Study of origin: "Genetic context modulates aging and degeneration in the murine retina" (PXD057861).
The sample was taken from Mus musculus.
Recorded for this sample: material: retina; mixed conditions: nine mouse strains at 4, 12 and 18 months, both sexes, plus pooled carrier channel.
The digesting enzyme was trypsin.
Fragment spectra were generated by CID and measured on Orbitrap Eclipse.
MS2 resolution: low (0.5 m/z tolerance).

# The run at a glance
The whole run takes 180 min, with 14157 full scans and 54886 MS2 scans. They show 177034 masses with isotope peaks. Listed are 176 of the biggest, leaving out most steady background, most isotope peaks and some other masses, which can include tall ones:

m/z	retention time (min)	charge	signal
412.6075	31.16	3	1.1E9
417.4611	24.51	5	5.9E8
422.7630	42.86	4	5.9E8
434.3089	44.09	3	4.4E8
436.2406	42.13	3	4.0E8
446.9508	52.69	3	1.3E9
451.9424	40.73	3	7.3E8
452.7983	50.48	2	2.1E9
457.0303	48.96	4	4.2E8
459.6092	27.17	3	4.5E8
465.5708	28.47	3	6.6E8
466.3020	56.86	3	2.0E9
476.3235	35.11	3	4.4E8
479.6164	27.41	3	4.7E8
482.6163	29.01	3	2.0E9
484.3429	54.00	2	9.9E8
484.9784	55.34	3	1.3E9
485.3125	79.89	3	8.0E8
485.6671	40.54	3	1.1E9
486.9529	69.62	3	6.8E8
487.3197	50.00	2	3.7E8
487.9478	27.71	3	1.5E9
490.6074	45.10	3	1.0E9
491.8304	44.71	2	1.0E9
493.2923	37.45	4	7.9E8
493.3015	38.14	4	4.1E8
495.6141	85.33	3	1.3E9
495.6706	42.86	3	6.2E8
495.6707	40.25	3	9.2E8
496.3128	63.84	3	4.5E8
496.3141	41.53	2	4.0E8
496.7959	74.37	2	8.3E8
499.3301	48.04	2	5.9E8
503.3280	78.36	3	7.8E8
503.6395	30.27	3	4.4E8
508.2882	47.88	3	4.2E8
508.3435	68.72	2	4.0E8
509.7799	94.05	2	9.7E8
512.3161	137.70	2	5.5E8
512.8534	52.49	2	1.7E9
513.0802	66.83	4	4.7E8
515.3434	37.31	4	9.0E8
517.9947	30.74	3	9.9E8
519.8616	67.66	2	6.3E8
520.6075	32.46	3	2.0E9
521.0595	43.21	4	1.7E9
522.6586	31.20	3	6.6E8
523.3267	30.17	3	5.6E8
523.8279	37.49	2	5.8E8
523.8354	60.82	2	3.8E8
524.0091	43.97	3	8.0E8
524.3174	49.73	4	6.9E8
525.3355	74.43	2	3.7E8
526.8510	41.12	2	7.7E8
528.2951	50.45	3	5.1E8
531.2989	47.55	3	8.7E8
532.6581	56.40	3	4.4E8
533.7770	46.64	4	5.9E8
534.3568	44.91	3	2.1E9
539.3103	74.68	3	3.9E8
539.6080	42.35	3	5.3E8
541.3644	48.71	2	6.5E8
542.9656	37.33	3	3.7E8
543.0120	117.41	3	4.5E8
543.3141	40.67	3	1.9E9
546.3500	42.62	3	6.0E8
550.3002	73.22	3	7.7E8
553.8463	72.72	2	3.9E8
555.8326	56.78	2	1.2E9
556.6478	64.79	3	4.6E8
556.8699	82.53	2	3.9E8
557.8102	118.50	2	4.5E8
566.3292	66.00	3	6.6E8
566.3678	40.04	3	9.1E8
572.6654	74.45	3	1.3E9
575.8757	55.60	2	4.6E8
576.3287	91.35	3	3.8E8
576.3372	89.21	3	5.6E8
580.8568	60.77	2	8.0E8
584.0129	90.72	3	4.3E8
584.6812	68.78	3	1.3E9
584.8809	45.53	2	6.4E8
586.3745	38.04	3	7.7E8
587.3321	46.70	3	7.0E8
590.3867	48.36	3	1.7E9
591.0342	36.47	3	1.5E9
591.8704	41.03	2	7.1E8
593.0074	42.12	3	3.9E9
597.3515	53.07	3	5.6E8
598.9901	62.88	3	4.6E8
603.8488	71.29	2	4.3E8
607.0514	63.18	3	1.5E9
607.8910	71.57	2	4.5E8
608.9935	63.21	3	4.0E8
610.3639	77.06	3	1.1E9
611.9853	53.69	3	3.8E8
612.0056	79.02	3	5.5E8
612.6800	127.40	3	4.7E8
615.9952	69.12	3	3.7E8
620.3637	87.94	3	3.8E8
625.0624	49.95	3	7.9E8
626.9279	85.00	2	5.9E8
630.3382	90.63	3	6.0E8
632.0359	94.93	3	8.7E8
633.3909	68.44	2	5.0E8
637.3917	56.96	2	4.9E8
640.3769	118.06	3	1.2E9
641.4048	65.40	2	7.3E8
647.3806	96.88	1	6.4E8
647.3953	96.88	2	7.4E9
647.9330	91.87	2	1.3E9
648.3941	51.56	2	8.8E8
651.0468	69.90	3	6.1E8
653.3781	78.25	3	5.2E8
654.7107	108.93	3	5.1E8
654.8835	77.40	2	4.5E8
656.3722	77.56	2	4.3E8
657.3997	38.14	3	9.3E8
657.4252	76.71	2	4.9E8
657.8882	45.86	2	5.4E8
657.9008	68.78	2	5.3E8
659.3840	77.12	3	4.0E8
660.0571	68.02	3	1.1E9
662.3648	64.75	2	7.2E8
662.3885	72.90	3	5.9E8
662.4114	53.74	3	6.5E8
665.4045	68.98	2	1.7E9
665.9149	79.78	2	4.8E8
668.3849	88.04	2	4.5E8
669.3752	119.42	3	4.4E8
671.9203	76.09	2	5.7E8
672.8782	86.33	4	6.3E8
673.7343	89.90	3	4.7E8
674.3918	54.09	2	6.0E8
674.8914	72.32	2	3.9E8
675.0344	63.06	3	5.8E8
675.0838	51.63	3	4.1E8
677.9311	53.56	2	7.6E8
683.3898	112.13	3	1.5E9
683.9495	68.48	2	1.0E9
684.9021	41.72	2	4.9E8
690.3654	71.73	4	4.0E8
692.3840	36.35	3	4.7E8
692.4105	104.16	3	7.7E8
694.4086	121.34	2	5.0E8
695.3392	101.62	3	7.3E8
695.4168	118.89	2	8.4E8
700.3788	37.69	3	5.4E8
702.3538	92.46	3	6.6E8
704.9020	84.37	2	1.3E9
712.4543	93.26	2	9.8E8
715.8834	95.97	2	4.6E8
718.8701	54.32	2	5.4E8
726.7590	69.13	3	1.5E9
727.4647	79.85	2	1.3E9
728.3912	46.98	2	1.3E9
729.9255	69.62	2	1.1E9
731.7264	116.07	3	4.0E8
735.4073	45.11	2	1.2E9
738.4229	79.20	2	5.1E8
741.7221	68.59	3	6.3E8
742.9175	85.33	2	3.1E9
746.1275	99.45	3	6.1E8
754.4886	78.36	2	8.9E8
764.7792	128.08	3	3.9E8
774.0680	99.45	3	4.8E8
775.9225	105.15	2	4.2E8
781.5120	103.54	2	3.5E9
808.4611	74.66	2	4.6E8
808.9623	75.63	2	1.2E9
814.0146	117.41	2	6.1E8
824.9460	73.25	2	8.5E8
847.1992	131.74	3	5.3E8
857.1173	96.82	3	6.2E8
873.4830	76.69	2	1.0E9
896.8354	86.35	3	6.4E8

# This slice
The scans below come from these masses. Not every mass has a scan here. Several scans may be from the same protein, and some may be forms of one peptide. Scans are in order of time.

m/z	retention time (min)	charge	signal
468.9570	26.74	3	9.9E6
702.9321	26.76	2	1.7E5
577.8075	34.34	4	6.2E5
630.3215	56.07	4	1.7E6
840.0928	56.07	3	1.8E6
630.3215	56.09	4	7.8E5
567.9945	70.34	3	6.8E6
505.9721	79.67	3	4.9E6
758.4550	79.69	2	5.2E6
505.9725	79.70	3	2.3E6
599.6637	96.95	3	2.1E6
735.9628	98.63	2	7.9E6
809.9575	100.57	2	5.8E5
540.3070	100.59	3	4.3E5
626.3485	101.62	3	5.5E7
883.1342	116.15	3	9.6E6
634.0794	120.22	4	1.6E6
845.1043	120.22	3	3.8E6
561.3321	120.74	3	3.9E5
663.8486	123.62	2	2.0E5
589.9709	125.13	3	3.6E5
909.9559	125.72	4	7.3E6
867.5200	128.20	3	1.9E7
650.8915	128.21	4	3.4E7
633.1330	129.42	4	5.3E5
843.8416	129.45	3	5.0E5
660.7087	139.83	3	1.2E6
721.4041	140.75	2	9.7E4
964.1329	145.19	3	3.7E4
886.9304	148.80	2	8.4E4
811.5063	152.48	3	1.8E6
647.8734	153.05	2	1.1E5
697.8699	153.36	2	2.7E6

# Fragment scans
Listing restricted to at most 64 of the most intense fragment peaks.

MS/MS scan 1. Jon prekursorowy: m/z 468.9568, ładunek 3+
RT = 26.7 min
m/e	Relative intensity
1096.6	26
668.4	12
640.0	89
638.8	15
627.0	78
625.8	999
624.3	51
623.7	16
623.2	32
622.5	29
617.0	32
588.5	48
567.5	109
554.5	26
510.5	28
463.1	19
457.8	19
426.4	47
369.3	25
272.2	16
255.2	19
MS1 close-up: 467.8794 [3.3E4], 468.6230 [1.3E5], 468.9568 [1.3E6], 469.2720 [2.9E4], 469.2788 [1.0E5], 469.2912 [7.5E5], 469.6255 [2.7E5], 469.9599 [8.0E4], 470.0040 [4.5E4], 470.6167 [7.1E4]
ID: [TMTpro]-K[TMTpro]NPANPR
Confidence in the match: fairly confident
Source protein: Solute carrier family 12 member 5 (Slc12a5, Q91V14)
Ions assigned: y2+ (272.2), b2++ (426.4), b4++ (510.5), y5+ (554.5), b5++ (567.5), y6+ (668.4)

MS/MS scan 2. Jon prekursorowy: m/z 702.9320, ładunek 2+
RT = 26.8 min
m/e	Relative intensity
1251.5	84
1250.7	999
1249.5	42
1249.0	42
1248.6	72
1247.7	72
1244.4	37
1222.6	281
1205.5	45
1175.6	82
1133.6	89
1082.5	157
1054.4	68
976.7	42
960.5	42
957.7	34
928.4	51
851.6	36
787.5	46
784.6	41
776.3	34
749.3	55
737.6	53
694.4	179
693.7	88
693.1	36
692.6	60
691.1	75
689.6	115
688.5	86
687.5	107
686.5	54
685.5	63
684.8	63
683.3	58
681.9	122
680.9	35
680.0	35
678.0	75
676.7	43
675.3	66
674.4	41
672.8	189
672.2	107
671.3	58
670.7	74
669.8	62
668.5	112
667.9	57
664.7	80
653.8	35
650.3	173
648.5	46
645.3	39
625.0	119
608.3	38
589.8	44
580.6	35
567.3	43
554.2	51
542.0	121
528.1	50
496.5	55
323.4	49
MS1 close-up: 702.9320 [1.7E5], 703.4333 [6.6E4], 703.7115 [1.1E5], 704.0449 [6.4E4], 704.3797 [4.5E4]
ID: [TMTpro]-K[TMTpro]NPANPR
Confidence in the match: leaning
Source protein: Solute carrier family 12 member 5 (Slc12a5, Q91V14), if the peptide is right
Ions assigned: y5+ (554.2), y6+ (668.5), parent-H2O++ (693.7), b1+ (737.6), b2+ (851.6), b5+ (1133.6)

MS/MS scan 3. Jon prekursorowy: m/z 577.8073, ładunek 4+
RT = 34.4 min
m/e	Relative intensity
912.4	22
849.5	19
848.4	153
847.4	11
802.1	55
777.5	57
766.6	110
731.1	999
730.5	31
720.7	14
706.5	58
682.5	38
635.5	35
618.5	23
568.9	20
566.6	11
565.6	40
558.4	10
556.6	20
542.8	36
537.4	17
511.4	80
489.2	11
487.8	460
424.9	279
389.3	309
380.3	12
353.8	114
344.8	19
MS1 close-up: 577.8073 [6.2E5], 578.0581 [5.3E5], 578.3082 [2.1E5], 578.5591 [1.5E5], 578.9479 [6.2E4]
ID: [TMTpro]-TGGDAAAPGAAGTQAELPHRR
Confidence in the match: fairly confident
Source protein: Protein ERGIC-53 (Lman1, Q9D0F3)
Ions assigned: b5++ (353.8), y10+++ or b6++ (389.3), b7++ (424.9), y14+++ (487.8), y15+++ (511.4), y4+ (565.6), y4+ 13C (566.6), y11++ (618.5), b4+ (635.5), y13++ (682.5), b5+ (706.5), y14++ (731.1), y15++ (766.6), b6+ (777.5), y16++ (802.1), b7+ (848.4), b7+ 13C (849.5)

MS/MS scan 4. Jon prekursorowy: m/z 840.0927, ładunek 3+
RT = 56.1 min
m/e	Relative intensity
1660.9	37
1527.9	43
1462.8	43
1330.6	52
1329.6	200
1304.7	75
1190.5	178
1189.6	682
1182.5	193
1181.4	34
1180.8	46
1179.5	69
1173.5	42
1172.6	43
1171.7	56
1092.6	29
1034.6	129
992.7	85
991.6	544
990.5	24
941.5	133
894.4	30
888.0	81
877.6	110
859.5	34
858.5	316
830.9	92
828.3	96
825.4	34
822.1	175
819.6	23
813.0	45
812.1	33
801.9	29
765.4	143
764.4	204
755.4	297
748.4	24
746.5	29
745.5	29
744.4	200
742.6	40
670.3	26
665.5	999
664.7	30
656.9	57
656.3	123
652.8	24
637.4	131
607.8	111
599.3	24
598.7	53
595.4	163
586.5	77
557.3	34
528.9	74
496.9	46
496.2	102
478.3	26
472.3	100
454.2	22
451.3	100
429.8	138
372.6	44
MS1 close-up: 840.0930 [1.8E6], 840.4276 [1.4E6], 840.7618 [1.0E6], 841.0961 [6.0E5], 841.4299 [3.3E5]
ID: [TMTpro]-AC[Carbamidomethyl]AHNPTGTDPTPEQWK[TMTpro]
Confidence in the match: confident
Source protein: Aspartate aminotransferase, cytoplasmic (Got1, P05201)
Ions assigned: b4++ (372.6), b5++ (429.8), y1+ (451.3), b6++ (478.3), y5++ (496.2), b7++ (528.9), b8++ (557.3), y7++ (595.4), b9++ (607.8), y2+ (637.4), y8++ (652.8), b10++ (665.5), b4+ (744.4), b4+ 13C (745.5), y3-NH3+ (748.4), b12-H2O++ (755.4), b12++ (764.4), y3+ (765.4), b13++ (813.0), y12-H2O++ (822.1), y12++ (830.9), b5+ (858.5), b5+ 13C (859.5), b14++ (877.6), y13++ (888.0), y4+ (894.4), b15++ (941.5), y5+ (991.6), y5+ 13C (992.7), b16++ (1034.6), y6+ (1092.6), y7-H2O+ (1171.7), y7+ (1189.6), y7+ 13C (1190.5), y8+ (1304.7), b10+ (1329.6), b10+ 13C (1330.6), y10+ (1462.8), y12+ (1660.9)

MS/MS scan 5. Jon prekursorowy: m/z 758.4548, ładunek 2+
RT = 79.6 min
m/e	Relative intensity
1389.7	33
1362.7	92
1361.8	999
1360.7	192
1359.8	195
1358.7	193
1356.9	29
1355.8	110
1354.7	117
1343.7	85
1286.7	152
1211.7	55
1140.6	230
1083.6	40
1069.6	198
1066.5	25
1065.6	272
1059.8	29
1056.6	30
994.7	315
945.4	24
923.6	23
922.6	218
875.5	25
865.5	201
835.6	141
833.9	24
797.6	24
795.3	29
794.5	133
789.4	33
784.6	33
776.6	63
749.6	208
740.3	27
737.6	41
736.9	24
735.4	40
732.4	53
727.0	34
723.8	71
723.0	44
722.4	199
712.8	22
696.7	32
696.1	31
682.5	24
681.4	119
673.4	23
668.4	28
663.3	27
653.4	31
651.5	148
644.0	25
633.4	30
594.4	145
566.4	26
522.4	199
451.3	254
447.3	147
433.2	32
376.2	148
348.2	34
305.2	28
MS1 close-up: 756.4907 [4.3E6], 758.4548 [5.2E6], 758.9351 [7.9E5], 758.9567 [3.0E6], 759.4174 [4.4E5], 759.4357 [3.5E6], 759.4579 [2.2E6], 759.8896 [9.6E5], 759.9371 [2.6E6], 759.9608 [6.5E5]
ID: [TMTpro]-AAFSLAEAK[TMTpro]
Confidence in the match: confident
Source protein: V-type proton ATPase subunit D (Atp6v1d, P57746)
Ions assigned: a1+ (348.2), b1+ (376.2), b2+ (447.3), y1+ (451.3), y2+ (522.4), a3+ (566.4), b3+ (594.4), y3-H2O+ (633.4), y3+ (651.5), b4-H2O+ (663.3), b4+ (681.4), b4+ 13C (682.5), y4+ (722.4), parent-H2O++ (749.6), b5-H2O+ (776.6), b5+ (794.5), b5+ 13C (795.3), y5+ (835.6), b6+ (865.5), y6+ (922.6), y6+ 13C (923.6), b7+ (994.7), b8+ (1065.6), b8+ 13C (1066.5), y7+ (1069.6), y8+ (1140.6)

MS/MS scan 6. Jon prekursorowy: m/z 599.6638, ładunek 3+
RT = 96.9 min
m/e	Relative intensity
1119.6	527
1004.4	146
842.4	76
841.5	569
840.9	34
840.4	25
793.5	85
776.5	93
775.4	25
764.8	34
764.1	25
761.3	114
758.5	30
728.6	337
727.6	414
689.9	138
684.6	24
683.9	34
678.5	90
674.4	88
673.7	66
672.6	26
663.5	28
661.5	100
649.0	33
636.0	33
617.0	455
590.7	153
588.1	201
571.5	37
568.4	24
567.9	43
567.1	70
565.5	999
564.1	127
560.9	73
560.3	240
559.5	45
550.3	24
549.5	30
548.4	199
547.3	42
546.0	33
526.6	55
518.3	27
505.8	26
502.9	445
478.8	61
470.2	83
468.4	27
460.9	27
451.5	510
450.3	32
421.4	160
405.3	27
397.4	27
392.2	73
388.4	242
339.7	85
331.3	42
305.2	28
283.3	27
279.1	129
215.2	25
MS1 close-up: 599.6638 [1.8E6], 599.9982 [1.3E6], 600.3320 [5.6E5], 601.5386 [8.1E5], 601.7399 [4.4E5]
ID: [TMTpro]-YMELYDLNK[TMTpro]
Confidence in the match: confident
Source protein: BBSome complex member BBS2 (Bbs2, Q9CWF6)
Ions assigned: y2++ (283.3), y3++ (339.7), y4-H2O++ (388.4), y4++ (397.4), b4++ (421.4), y1+ (451.5), b1+ (468.4), y5-H2O++ or y5-NH3++ (470.2), y5++ (478.8), b5++ (502.9), y2-NH3+ (548.4), y2-NH3+ 13C (549.5), b6++ (560.3), y2+ (565.5), a2+ (571.5), b7++ (617.0), y3-NH3+ (661.5), y3+ (678.5), y4-NH3+ (776.5), y4+ (793.5), b4+ (841.5), b4+ 13C (842.4), b5+ (1004.4), b6+ (1119.6)

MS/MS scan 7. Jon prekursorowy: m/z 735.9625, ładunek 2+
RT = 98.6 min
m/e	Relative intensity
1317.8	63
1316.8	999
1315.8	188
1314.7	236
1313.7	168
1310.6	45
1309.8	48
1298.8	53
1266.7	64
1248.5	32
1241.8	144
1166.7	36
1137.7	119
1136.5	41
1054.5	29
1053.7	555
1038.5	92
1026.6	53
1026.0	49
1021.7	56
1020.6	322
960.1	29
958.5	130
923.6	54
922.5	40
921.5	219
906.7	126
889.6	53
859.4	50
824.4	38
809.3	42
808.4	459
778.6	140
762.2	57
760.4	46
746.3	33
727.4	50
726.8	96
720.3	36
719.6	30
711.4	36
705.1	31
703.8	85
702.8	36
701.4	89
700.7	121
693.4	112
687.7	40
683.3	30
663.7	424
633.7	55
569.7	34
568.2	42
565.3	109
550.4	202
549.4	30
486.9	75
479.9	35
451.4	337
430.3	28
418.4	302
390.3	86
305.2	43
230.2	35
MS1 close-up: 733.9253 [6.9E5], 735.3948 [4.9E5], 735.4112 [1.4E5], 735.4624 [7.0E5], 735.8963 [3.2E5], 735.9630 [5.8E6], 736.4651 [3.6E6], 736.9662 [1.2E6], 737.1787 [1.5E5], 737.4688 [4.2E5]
ID: [TMTpro]-FLQLDVK[TMTpro]
Confidence in the match: doubtful
Alternatives: [TMTpro]-FLQIDVK[TMTpro] - doubtful; [TMTpro]-FLQDLVK[TMTpro] - doubtful; [TMTpro]-LFQLDVK[TMTpro] - doubtful
Source protein: Kelch-like protein 7 (Klhl7, Q8BUL5) (or a close relative), if the peptide is right
Ions assigned under the best match: y1+ (451.4), y2+ (550.4), b2+ (565.3), b3+ (693.4), parent-H2O++ (726.8), y4-H2O+ (760.4), y4+ (778.6), y5-NH3+ (889.6), y5+ (906.7), b5+ (921.5), b5+ 13C (922.5), b6+ (1020.6), b6+ 13C (1021.7)

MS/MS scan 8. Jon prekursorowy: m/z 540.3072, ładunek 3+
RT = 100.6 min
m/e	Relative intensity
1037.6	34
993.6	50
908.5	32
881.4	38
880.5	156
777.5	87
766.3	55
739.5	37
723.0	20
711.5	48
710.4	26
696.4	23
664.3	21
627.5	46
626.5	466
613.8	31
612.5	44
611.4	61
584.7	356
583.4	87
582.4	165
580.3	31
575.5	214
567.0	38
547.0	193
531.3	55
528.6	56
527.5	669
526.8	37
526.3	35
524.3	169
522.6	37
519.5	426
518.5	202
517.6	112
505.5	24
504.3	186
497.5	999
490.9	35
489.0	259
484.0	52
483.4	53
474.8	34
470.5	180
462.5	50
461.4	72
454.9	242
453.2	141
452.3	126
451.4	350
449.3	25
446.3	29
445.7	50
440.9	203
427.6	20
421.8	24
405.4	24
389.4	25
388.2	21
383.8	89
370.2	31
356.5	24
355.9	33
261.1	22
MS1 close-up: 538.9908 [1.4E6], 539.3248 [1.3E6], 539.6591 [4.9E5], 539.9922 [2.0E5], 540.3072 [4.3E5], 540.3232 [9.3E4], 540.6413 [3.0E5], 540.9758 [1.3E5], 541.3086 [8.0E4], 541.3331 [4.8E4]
ID: [TMTpro]-SMGWNLVGPVVR
Confidence in the match: confident
Source protein: Glomulin (Glmn, Q8BZM1)
Ions assigned: b4++ (383.8), b5++ (440.9), y4+ (470.5), b6++ (497.5), y5+ (527.5), y5+ 13C (528.6), b7++ (547.0), b8++ (575.5), b3+ (580.3), y6+ (626.5), y6+ 13C (627.5), y7+ (739.5), b4+ (766.3), b5+ (880.5), b5+ 13C (881.4), b6+ (993.6)

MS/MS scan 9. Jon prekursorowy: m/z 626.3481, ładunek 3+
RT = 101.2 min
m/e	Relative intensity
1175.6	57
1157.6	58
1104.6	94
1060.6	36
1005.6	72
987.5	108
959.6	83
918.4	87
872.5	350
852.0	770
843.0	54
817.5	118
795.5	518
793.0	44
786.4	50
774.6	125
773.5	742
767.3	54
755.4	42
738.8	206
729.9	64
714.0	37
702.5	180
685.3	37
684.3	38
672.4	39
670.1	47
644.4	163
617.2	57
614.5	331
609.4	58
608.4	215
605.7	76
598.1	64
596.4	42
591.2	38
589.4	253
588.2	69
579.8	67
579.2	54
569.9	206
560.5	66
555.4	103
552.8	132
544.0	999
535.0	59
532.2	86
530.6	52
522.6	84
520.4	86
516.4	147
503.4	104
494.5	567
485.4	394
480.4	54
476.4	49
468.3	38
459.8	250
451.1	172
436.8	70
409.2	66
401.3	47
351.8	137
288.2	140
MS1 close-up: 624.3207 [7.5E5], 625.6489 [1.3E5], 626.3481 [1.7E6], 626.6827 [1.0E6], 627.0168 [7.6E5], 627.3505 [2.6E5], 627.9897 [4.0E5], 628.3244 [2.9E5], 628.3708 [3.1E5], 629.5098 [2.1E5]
ID: [TMTpro]-GNLLDTSVEQDLIR
Confidence in the match: confident
Source protein: BBSome complex member BBS2 (Bbs2, Q9CWF6)
Ions assigned: y2+ (288.2), b4++ (351.8), y3+ (401.3), y7++ (436.8), b6++ (459.8), b2+ (476.4), y8++ (480.4), b7-H2O++ (494.5), b7++ (503.4), y4+ (516.4), b8-H2O++ (544.0), b8++ (552.8), b3+ (589.4), b9-H2O++ (608.4), y5+ (644.4), b10-H2O++ (672.4), b4+ (702.5), b11-H2O++ (729.9), b11++ (738.8), y6-H2O+ (755.4), y6+ (773.5), y6+ 13C (774.6), b12++ (795.5), b5+ (817.5), b13-H2O++ (843.0), b13++ (852.0), y7+ (872.5), b6+ (918.4), y8+ (959.6), b7+ (1005.6), y9+ (1060.6), b8+ (1104.6), y10-H2O+ (1157.6), y10+ (1175.6)

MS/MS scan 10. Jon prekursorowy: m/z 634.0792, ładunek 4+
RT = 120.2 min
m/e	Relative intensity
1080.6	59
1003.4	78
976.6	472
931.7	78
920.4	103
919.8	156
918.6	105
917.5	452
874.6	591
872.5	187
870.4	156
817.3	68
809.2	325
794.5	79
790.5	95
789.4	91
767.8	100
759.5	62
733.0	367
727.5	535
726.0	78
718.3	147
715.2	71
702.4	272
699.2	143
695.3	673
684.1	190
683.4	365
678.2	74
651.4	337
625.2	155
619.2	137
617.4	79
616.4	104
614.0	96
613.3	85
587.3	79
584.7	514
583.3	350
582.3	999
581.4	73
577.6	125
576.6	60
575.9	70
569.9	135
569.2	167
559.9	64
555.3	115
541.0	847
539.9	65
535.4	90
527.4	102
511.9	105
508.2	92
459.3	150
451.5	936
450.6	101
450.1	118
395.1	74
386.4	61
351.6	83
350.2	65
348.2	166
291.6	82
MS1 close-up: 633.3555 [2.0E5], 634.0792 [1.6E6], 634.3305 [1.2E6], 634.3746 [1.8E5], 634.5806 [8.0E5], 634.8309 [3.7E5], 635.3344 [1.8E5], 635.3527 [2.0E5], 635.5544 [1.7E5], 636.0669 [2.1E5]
ID: [TMTpro]-SYFSQYGEVVDC[Carbamidomethyl]VIMK[TMTpro]
Confidence in the match: confident
Source protein: DAZ-associated protein 1 (Dazap1, Q9JII5)
Ions assigned: y3++ (348.2), y1+ (451.5), a2+ (527.4), y6++ (535.4), b2+ (555.3), y2+ (582.3), y2+ 13C (583.3), b9++ (683.4), y3+ (695.3), y9++ (699.2), b3+ (702.4), y10++ (727.5), b10++ (733.0), b4+ (789.4), b11++ (790.5), y4+ (794.5), y11++ (809.2), b12++ (870.4), b5+ (917.5), b5+ 13C (918.6), b13++ (919.8), b14++ (976.6), b6+ (1080.6)

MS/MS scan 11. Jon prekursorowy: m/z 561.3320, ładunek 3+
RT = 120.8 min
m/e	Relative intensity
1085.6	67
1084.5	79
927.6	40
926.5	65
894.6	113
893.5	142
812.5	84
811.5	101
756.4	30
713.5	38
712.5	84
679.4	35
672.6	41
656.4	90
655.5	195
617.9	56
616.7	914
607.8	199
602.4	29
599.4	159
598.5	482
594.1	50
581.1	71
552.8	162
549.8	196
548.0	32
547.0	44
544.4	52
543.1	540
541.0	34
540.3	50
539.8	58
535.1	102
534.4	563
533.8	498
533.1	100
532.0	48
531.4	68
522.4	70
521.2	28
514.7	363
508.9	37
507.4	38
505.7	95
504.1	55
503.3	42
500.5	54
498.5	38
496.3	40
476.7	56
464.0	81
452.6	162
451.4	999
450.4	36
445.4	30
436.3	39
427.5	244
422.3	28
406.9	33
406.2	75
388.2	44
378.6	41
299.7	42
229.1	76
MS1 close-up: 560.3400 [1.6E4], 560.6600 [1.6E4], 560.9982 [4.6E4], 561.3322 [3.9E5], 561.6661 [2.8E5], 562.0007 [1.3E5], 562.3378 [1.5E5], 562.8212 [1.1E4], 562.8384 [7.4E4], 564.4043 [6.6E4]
ID: [TMTpro]-LFFVDTGFK[TMTpro]
Confidence in the match: confident
Source protein: Ribosome biogenesis protein NOP53 (Nop53, Q8BK35)
Ions assigned: y2++ (299.7), y5-H2O++ (427.5), y5++ (436.3), y1+ (451.4), b5++ (464.0), b6++ (514.7), b7-H2O++ (533.8), b7++ (543.1), y2+ (598.5), y2+ 13C (599.4), b8++ (616.7), y3+ (655.5), y3+ 13C (656.4), b3+ (712.5), b3+ 13C (713.5), y4+ (756.4), b4+ (811.5), b5+ (926.5), b5+ 13C (927.6)

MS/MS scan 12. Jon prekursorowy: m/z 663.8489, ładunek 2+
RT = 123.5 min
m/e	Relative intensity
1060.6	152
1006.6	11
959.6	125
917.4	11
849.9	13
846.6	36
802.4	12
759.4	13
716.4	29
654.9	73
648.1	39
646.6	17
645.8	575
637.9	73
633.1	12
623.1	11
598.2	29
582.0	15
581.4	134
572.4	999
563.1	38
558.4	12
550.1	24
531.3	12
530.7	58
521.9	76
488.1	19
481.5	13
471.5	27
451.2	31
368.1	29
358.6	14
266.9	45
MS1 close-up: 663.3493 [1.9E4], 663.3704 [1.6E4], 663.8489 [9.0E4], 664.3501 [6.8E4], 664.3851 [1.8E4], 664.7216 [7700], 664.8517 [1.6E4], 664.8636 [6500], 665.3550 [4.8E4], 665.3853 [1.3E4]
ID: [TMTpro]-GYSFSLTTF
Confidence in the match: fairly confident
Source protein: Proteasome subunit alpha type-2 (Psma2, P49722)
Ions assigned: y3+ (368.1), y5-H2O+ (550.1), parent-H2O++ (654.9), b4+ (759.4), b5+ (846.6), b6+ (959.6), b7+ (1060.6)

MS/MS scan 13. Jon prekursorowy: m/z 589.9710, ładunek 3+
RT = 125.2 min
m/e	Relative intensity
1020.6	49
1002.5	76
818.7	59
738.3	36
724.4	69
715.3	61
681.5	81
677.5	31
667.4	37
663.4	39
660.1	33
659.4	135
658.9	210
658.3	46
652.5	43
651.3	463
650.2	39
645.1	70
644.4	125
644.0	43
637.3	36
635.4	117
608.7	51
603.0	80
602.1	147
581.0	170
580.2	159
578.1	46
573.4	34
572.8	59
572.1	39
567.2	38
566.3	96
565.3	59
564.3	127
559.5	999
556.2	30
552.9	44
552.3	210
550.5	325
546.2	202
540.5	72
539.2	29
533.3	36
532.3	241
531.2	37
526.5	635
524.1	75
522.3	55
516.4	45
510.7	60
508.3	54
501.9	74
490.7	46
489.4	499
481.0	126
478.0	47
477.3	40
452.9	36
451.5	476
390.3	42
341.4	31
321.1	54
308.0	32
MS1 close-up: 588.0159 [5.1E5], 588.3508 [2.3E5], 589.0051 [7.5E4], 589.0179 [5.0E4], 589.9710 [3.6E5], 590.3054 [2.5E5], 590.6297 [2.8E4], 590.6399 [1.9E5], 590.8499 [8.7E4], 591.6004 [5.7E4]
ID: [Acetyl]-MFC[Carbamidomethyl]VAPPELETK[TMTpro]
Confidence in the match: confident
Source protein: Phosphoribosyl pyrophosphate synthase-associated protein 2 (Prpsap2, Q8R574)
Ions assigned: b2+ (321.1), y1+ (451.5), b3+ (481.0), y7-H2O++ (550.5), y2+ or a4+ (552.3), y7++ (559.5), b4+ (580.2), y9-H2O++ (635.4), y9++ (644.4), b5+ (651.3), b5+ 13C (652.5), b11++ (659.4), y3-H2O+ (663.4), y3+ (681.5), y10++ (724.4), y6+ (1020.6)

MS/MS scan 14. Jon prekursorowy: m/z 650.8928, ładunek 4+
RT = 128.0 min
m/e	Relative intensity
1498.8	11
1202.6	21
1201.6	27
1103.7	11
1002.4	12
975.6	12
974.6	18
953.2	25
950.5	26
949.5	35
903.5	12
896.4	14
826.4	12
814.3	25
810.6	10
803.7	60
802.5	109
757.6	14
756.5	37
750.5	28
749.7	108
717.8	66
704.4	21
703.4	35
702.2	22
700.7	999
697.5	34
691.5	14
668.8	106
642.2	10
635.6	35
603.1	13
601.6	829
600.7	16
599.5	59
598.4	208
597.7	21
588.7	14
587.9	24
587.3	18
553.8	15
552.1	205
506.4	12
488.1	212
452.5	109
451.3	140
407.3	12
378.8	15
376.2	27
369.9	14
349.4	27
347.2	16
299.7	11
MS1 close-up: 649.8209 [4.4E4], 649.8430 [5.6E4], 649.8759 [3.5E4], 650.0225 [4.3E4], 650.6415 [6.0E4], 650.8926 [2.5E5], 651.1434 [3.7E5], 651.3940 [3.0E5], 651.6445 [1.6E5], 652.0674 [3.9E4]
ID: [TMTpro]-APPSVFAQVPQAPPVLVFK[TMTpro]
Confidence in the match: confident
Source protein: Aspartate aminotransferase, cytoplasmic (Got1, P05201)
Ions assigned: y3++ (349.4), b1+ (376.2), y1+ (451.3), b7++ (488.1), b8++ or y7++ (552.1), y8++ (587.9), y2+ (598.4), y2+ 13C (599.5), b9++ (601.6), y3+ (697.5), y10++ (700.7), b12++ (749.7), b5+ (756.5), b5+ 13C (757.6), y4+ (810.6), y12++ (814.3), b6+ (903.5), b7+ (974.6), b7+ 13C (975.6), b9+ (1201.6), b9+ 13C (1202.6)

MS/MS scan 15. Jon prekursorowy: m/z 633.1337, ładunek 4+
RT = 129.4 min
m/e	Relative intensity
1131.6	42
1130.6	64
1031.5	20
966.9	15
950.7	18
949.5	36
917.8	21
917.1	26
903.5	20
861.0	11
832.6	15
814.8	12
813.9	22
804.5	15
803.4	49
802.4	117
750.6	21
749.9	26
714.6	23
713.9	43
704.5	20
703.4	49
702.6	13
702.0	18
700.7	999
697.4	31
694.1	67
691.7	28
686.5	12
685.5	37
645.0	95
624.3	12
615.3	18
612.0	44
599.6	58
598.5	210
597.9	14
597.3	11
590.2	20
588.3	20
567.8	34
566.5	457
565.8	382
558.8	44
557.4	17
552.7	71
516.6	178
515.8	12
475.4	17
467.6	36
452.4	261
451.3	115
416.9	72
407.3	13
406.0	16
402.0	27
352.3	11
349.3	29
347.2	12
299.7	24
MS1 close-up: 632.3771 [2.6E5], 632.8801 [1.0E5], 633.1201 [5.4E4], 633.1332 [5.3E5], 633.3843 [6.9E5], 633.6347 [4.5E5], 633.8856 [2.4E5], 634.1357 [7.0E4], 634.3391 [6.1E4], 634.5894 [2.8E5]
Compared with scan 14, the neutral mass is about 71.04 Da lighter. The peaks in common include scan 14's y1+, y2+, y3+, y3++ and y10++. Shifted by that mass, divided by the ion's charge: that scan's b5+ to 685.5 (b4+ here), b7++ to 452.4 (b6++ here), b9+ to 1130.6 (b8+ here), b9++ to 565.8 (b8++ here), b12++ to 713.9 (b11++ here).
ID: [TMTpro]-PPSVFAQVPQAPPVLVFK[TMTpro]
Confidence in the match: confident
Source protein: Aspartate aminotransferase, cytoplasmic (Got1, P05201)
Ions assigned: y2++ (299.7), y3++ (349.3), y1+ (451.3), b6++ (452.4), b7++ (516.6), b8++ (565.8), y2+ (598.5), y2+ 13C (599.6), b4+ (685.5), b4+ 13C (686.5), y3+ (697.4), y10++ (700.7), b11++ (713.9), y11++ (749.9), b13-H2O++ or b13-NH3++ (802.4), b15++ (917.1), b8+ (1130.6), b8+ 13C (1131.6)

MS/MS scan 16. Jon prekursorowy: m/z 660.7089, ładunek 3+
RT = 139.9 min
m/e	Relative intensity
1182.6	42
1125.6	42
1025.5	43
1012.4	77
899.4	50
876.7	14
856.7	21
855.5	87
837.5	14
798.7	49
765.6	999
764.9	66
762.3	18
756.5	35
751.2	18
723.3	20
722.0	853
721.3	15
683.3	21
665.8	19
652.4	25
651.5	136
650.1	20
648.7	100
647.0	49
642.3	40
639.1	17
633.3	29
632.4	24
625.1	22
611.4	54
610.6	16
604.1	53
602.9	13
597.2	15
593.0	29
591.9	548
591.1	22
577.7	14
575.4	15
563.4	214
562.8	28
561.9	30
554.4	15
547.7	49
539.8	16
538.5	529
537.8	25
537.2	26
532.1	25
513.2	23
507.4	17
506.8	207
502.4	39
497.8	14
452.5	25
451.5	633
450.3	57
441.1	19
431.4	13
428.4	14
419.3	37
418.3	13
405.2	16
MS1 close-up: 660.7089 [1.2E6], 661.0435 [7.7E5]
ID: [TMTpro]-C[Carbamidomethyl]FASEIIGFLSK[TMTpro]
Confidence in the match: confident
Source protein: Glomulin (Glmn, Q8BZM1)
Ions assigned: y1+ (451.5), y1+ 13C (452.5), b6++ (506.8), y2+ (538.5), b7++ (563.4), b8++ (591.9), y3+ (651.5), y3+ 13C (652.4), b3+ (683.3), b10++ (722.0), b11++ (765.6), y5+ (855.5), y5+ 13C (856.7), b5+ (899.4), b6+ (1012.4), b7+ (1125.6), b8+ (1182.6)

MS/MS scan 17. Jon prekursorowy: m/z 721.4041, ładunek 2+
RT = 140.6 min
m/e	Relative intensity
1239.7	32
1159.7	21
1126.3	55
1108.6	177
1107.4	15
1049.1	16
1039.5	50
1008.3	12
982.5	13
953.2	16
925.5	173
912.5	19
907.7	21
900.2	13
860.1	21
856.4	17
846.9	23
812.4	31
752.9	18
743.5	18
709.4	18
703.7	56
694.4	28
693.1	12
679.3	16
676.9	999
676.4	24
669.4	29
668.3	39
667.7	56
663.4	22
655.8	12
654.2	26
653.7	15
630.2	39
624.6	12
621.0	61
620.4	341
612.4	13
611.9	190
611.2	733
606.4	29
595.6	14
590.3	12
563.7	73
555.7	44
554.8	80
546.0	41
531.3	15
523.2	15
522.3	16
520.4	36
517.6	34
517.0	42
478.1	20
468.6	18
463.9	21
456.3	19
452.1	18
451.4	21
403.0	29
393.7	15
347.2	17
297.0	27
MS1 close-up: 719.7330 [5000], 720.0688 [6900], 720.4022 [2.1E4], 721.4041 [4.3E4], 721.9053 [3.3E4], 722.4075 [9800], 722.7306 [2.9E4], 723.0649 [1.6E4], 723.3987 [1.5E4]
ID: [TMTpro]-FSSWIGGSILA
Confidence in the match: fairly confident
Source protein: Actin-like protein 6A (Actl6a, Q9Z2N8)
Ions assigned: y4+ (403.0), b4+ (812.4), b5+ (925.5), b7+ (1039.5), b8-H2O+ (1108.6), b8+ (1126.3), b9+ (1239.7)

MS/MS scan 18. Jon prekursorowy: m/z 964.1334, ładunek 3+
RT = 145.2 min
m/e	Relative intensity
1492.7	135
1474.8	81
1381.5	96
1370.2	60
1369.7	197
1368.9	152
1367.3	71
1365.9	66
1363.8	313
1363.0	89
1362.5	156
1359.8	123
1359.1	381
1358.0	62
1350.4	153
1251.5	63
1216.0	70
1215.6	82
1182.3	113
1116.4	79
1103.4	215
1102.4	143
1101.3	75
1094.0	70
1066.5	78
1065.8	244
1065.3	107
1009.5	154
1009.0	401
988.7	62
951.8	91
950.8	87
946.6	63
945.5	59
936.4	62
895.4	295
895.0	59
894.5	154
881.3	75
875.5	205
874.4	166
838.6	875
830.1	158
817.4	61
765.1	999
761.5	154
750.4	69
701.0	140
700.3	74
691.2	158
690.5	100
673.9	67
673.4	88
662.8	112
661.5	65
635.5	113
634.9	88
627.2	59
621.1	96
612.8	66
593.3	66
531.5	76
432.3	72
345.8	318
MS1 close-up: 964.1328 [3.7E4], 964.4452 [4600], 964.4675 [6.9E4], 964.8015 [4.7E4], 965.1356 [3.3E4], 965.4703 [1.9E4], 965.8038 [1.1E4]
ID: [TMTpro]-NRN[Deamidated]GDENYMEFLEVLTEQLDR
Confidence in the match: fairly confident
Alternatives: [TMTpro]-N[Deamidated]RNGDENYMEFLEVLTEQLDR - doubtful
The doubt is over which residue is modified.
Source protein: Solute carrier family 12 member 5 (Slc12a5, Q91V14)
Ions assigned under the best match: b3++ (345.8), b8++ (634.9), b3+ (690.5), b9++ (700.3), y6+ (761.5), b10++ (765.1), b11++ (838.6), y7+ (874.4), b12++ (895.0), b14++ (1009.0), b15++ (1065.8), y9+ (1102.4), y10+ (1215.6), b8-NH3+ (1251.5), b20++ (1359.1), y11+ (1362.5), b9-H2O+ (1381.5)

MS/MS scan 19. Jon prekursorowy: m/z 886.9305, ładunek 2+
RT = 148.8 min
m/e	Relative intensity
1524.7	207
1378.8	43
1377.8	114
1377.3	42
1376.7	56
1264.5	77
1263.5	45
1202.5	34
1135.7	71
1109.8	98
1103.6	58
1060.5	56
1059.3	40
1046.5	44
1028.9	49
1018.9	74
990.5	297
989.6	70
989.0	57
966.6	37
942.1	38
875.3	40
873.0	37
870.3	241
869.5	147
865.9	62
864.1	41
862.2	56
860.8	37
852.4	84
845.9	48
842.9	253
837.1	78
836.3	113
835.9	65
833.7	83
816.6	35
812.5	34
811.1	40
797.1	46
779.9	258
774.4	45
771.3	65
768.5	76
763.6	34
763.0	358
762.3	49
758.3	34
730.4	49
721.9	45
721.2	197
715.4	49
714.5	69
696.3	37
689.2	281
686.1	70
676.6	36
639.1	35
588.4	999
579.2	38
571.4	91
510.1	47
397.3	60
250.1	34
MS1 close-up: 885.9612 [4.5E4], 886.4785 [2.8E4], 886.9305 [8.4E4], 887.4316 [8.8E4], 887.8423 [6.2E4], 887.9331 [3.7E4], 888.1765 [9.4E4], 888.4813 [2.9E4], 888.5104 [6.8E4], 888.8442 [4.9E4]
ID: [TMTpro]-YFVSEGFELFC[Carbamidomethyl]A
Confidence in the match: leaning
Source protein: Aspartate aminotransferase, cytoplasmic (Got1, P05201), if the peptide is right
Ions assigned: y2+ (250.1), y3+ (397.3), y4+ (510.1), y5+ (639.1), b3-H2O+ (696.3), b3+ (714.5), y6-H2O+ (768.5), b8+ (1263.5), b9+ (1376.7)

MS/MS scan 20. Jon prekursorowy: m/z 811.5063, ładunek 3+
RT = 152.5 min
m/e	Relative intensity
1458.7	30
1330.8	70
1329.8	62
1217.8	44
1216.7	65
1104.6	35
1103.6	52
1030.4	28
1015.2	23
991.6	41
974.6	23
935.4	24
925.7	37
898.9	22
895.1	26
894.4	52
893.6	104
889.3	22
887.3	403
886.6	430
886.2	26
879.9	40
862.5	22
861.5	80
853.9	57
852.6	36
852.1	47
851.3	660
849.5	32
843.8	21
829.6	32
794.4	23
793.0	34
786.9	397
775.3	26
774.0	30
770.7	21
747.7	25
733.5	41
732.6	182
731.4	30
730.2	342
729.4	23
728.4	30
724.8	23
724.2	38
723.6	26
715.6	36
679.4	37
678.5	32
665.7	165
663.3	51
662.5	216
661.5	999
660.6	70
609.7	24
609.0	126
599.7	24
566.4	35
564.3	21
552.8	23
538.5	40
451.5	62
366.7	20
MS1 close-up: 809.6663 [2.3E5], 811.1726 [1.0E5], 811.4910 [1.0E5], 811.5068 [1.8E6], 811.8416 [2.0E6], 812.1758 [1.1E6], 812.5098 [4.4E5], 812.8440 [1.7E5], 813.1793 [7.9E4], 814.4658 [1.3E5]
ID: [TMTpro]-IFLSQPILLELEAPLK[TMTpro]
Confidence in the match: confident
Source protein: Serine/threonine-protein phosphatase PP1-alpha catalytic subunit (Ppp1ca, P62137) (or a close relative)
Ions assigned: y1+ (451.5), y2+ (564.3), y8++ or b8++ (609.0), y3+ (661.5), y3+ 13C (662.5), y9++ or b9++ (665.7), b3+ (678.5), b10++ (730.2), y4+ (732.6), y4+ 13C (733.5), y11++ (770.7), b11++ (786.9), b12++ (851.3), y5+ (861.5), y5+ 13C (862.5), b13++ (886.6), b5+ (893.6), y6+ (974.6), b15++ (991.6)

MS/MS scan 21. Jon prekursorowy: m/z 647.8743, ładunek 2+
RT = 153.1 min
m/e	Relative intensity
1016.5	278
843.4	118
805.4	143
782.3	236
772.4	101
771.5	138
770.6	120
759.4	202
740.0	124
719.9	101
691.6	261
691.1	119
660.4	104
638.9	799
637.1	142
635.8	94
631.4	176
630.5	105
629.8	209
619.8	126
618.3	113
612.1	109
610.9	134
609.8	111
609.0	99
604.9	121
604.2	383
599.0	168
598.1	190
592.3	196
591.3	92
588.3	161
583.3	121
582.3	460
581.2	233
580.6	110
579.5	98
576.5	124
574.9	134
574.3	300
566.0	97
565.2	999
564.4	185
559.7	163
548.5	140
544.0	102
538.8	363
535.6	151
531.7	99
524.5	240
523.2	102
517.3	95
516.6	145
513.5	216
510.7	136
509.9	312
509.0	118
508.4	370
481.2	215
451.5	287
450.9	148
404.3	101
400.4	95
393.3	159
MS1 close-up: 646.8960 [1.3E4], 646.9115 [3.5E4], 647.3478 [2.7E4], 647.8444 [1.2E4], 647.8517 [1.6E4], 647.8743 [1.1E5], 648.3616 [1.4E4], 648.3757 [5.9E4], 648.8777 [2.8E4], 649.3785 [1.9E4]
ID: unassigned

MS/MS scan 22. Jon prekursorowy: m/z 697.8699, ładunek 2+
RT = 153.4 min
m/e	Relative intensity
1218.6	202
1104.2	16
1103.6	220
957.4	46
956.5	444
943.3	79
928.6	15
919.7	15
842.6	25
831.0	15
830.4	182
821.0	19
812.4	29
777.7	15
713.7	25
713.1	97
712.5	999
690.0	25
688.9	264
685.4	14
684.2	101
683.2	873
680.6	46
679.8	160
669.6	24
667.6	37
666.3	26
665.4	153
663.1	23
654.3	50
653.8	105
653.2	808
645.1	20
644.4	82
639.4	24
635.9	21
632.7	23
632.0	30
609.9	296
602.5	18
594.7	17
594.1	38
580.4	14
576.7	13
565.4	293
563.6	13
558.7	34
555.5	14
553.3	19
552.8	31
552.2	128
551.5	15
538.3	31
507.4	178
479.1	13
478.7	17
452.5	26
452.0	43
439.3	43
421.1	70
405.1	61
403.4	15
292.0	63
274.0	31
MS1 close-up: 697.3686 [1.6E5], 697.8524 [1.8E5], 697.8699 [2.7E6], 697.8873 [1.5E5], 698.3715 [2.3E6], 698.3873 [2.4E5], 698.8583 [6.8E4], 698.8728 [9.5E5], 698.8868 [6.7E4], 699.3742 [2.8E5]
ID: [TMTpro]-FLFPFFDSA
Confidence in the match: confident
Source protein: Aspartate aminotransferase, cytoplasmic (Got1, P05201)
Ions assigned: y3-H2O+ (274.0), y3+ (292.0), y4-H2O+ (421.1), b2+ (565.4), y6-H2O+ (665.4), y6-H2O+ 13C (666.3), y6+ (683.2), y6+ 13C (684.2), parent-H2O++ (688.9), b3+ (712.5), y7-H2O+ (812.4), y7+ (830.4), y8+ (943.3), b5+ (956.5), b5+ 13C (957.4), b6+ (1103.6), b7+ (1218.6)

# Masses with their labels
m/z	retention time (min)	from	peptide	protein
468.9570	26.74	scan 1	[TMTpro]-K[TMTpro]NPANPR	Slc12a5
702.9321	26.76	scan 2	[TMTpro]-K[TMTpro]NPANPR (uncertain)	Slc12a5, if the peptide is right
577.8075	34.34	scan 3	[TMTpro]-TGGDAAAPGAAGTQAELPHRR	Lman1
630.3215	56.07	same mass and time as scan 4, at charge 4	[TMTpro]-AC[Carbamidomethyl]AHNPTGTDPTPEQWK[TMTpro]	Got1
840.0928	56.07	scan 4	[TMTpro]-AC[Carbamidomethyl]AHNPTGTDPTPEQWK[TMTpro]	Got1
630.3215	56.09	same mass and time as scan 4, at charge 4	[TMTpro]-AC[Carbamidomethyl]AHNPTGTDPTPEQWK[TMTpro]	Got1
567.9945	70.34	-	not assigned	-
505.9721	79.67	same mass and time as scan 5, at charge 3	[TMTpro]-AAFSLAEAK[TMTpro]	Atp6v1d
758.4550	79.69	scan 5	[TMTpro]-AAFSLAEAK[TMTpro]	Atp6v1d
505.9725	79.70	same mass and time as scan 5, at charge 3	[TMTpro]-AAFSLAEAK[TMTpro]	Atp6v1d
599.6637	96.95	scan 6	[TMTpro]-YMELYDLNK[TMTpro]	Bbs2
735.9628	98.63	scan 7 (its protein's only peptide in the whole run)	[TMTpro]-FLQLDVK[TMTpro] (only a guess)	Klhl7 (or a close relative), if the peptide is right (rests on one peptide)
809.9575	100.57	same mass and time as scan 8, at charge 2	[TMTpro]-SMGWNLVGPVVR	Glmn
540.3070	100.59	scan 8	[TMTpro]-SMGWNLVGPVVR	Glmn
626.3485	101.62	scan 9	[TMTpro]-GNLLDTSVEQDLIR	Bbs2
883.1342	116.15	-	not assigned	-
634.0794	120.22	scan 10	[TMTpro]-SYFSQYGEVVDC[Carbamidomethyl]VIMK[TMTpro]	Dazap1
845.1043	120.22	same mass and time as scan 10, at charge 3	[TMTpro]-SYFSQYGEVVDC[Carbamidomethyl]VIMK[TMTpro]	Dazap1
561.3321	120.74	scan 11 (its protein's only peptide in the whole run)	[TMTpro]-LFFVDTGFK[TMTpro]	Nop53 (rests on one peptide)
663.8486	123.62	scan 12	[TMTpro]-GYSFSLTTF	Psma2
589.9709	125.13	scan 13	[Acetyl]-MFC[Carbamidomethyl]VAPPELETK[TMTpro]	Prpsap2
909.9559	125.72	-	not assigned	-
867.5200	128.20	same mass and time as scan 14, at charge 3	[TMTpro]-APPSVFAQVPQAPPVLVFK[TMTpro]	Got1
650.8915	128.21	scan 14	[TMTpro]-APPSVFAQVPQAPPVLVFK[TMTpro]	Got1
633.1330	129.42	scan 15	[TMTpro]-PPSVFAQVPQAPPVLVFK[TMTpro]	Got1
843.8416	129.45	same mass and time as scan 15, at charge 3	[TMTpro]-PPSVFAQVPQAPPVLVFK[TMTpro]	Got1
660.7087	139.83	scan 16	[TMTpro]-C[Carbamidomethyl]FASEIIGFLSK[TMTpro]	Glmn
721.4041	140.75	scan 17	[TMTpro]-FSSWIGGSILA	Actl6a
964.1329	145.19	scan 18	[TMTpro]-NRN[Deamidated]GDENYMEFLEVLTEQLDR (site uncertain)	Slc12a5
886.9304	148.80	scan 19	[TMTpro]-YFVSEGFELFC[Carbamidomethyl]A (uncertain)	Got1, if the peptide is right
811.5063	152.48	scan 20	[TMTpro]-IFLSQPILLELEAPLK[TMTpro]	Ppp1ca (or a close relative)
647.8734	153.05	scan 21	not assigned	-
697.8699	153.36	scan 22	[TMTpro]-FLFPFFDSA	Got1

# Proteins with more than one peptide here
- Scans 1 and 18: 2 peptides of Solute carrier family 12 member 5 (Slc12a5, Q91V14). These scans cover residues 967-973 and 1102-1122 of its 1138 residues. Scan 2 may belong here too.
- Scans 4, 14, 15 and 22: 4 peptides of Aspartate aminotransferase, cytoplasmic (Got1, P05201). These scans cover residues 2-20, 191-207 and 217-225 of its 413 residues. Scan 19 may belong here too.
- Scans 6 and 9: 2 peptides of BBSome complex member BBS2 (Bbs2, Q9CWF6). These scans cover residues 326-339 and 644-652 of its 721 residues.
- Scans 8 and 16: 2 peptides of Glomulin (Glmn, Q8BZM1). These scans cover residues 60-71 and 238-249 of its 596 residues.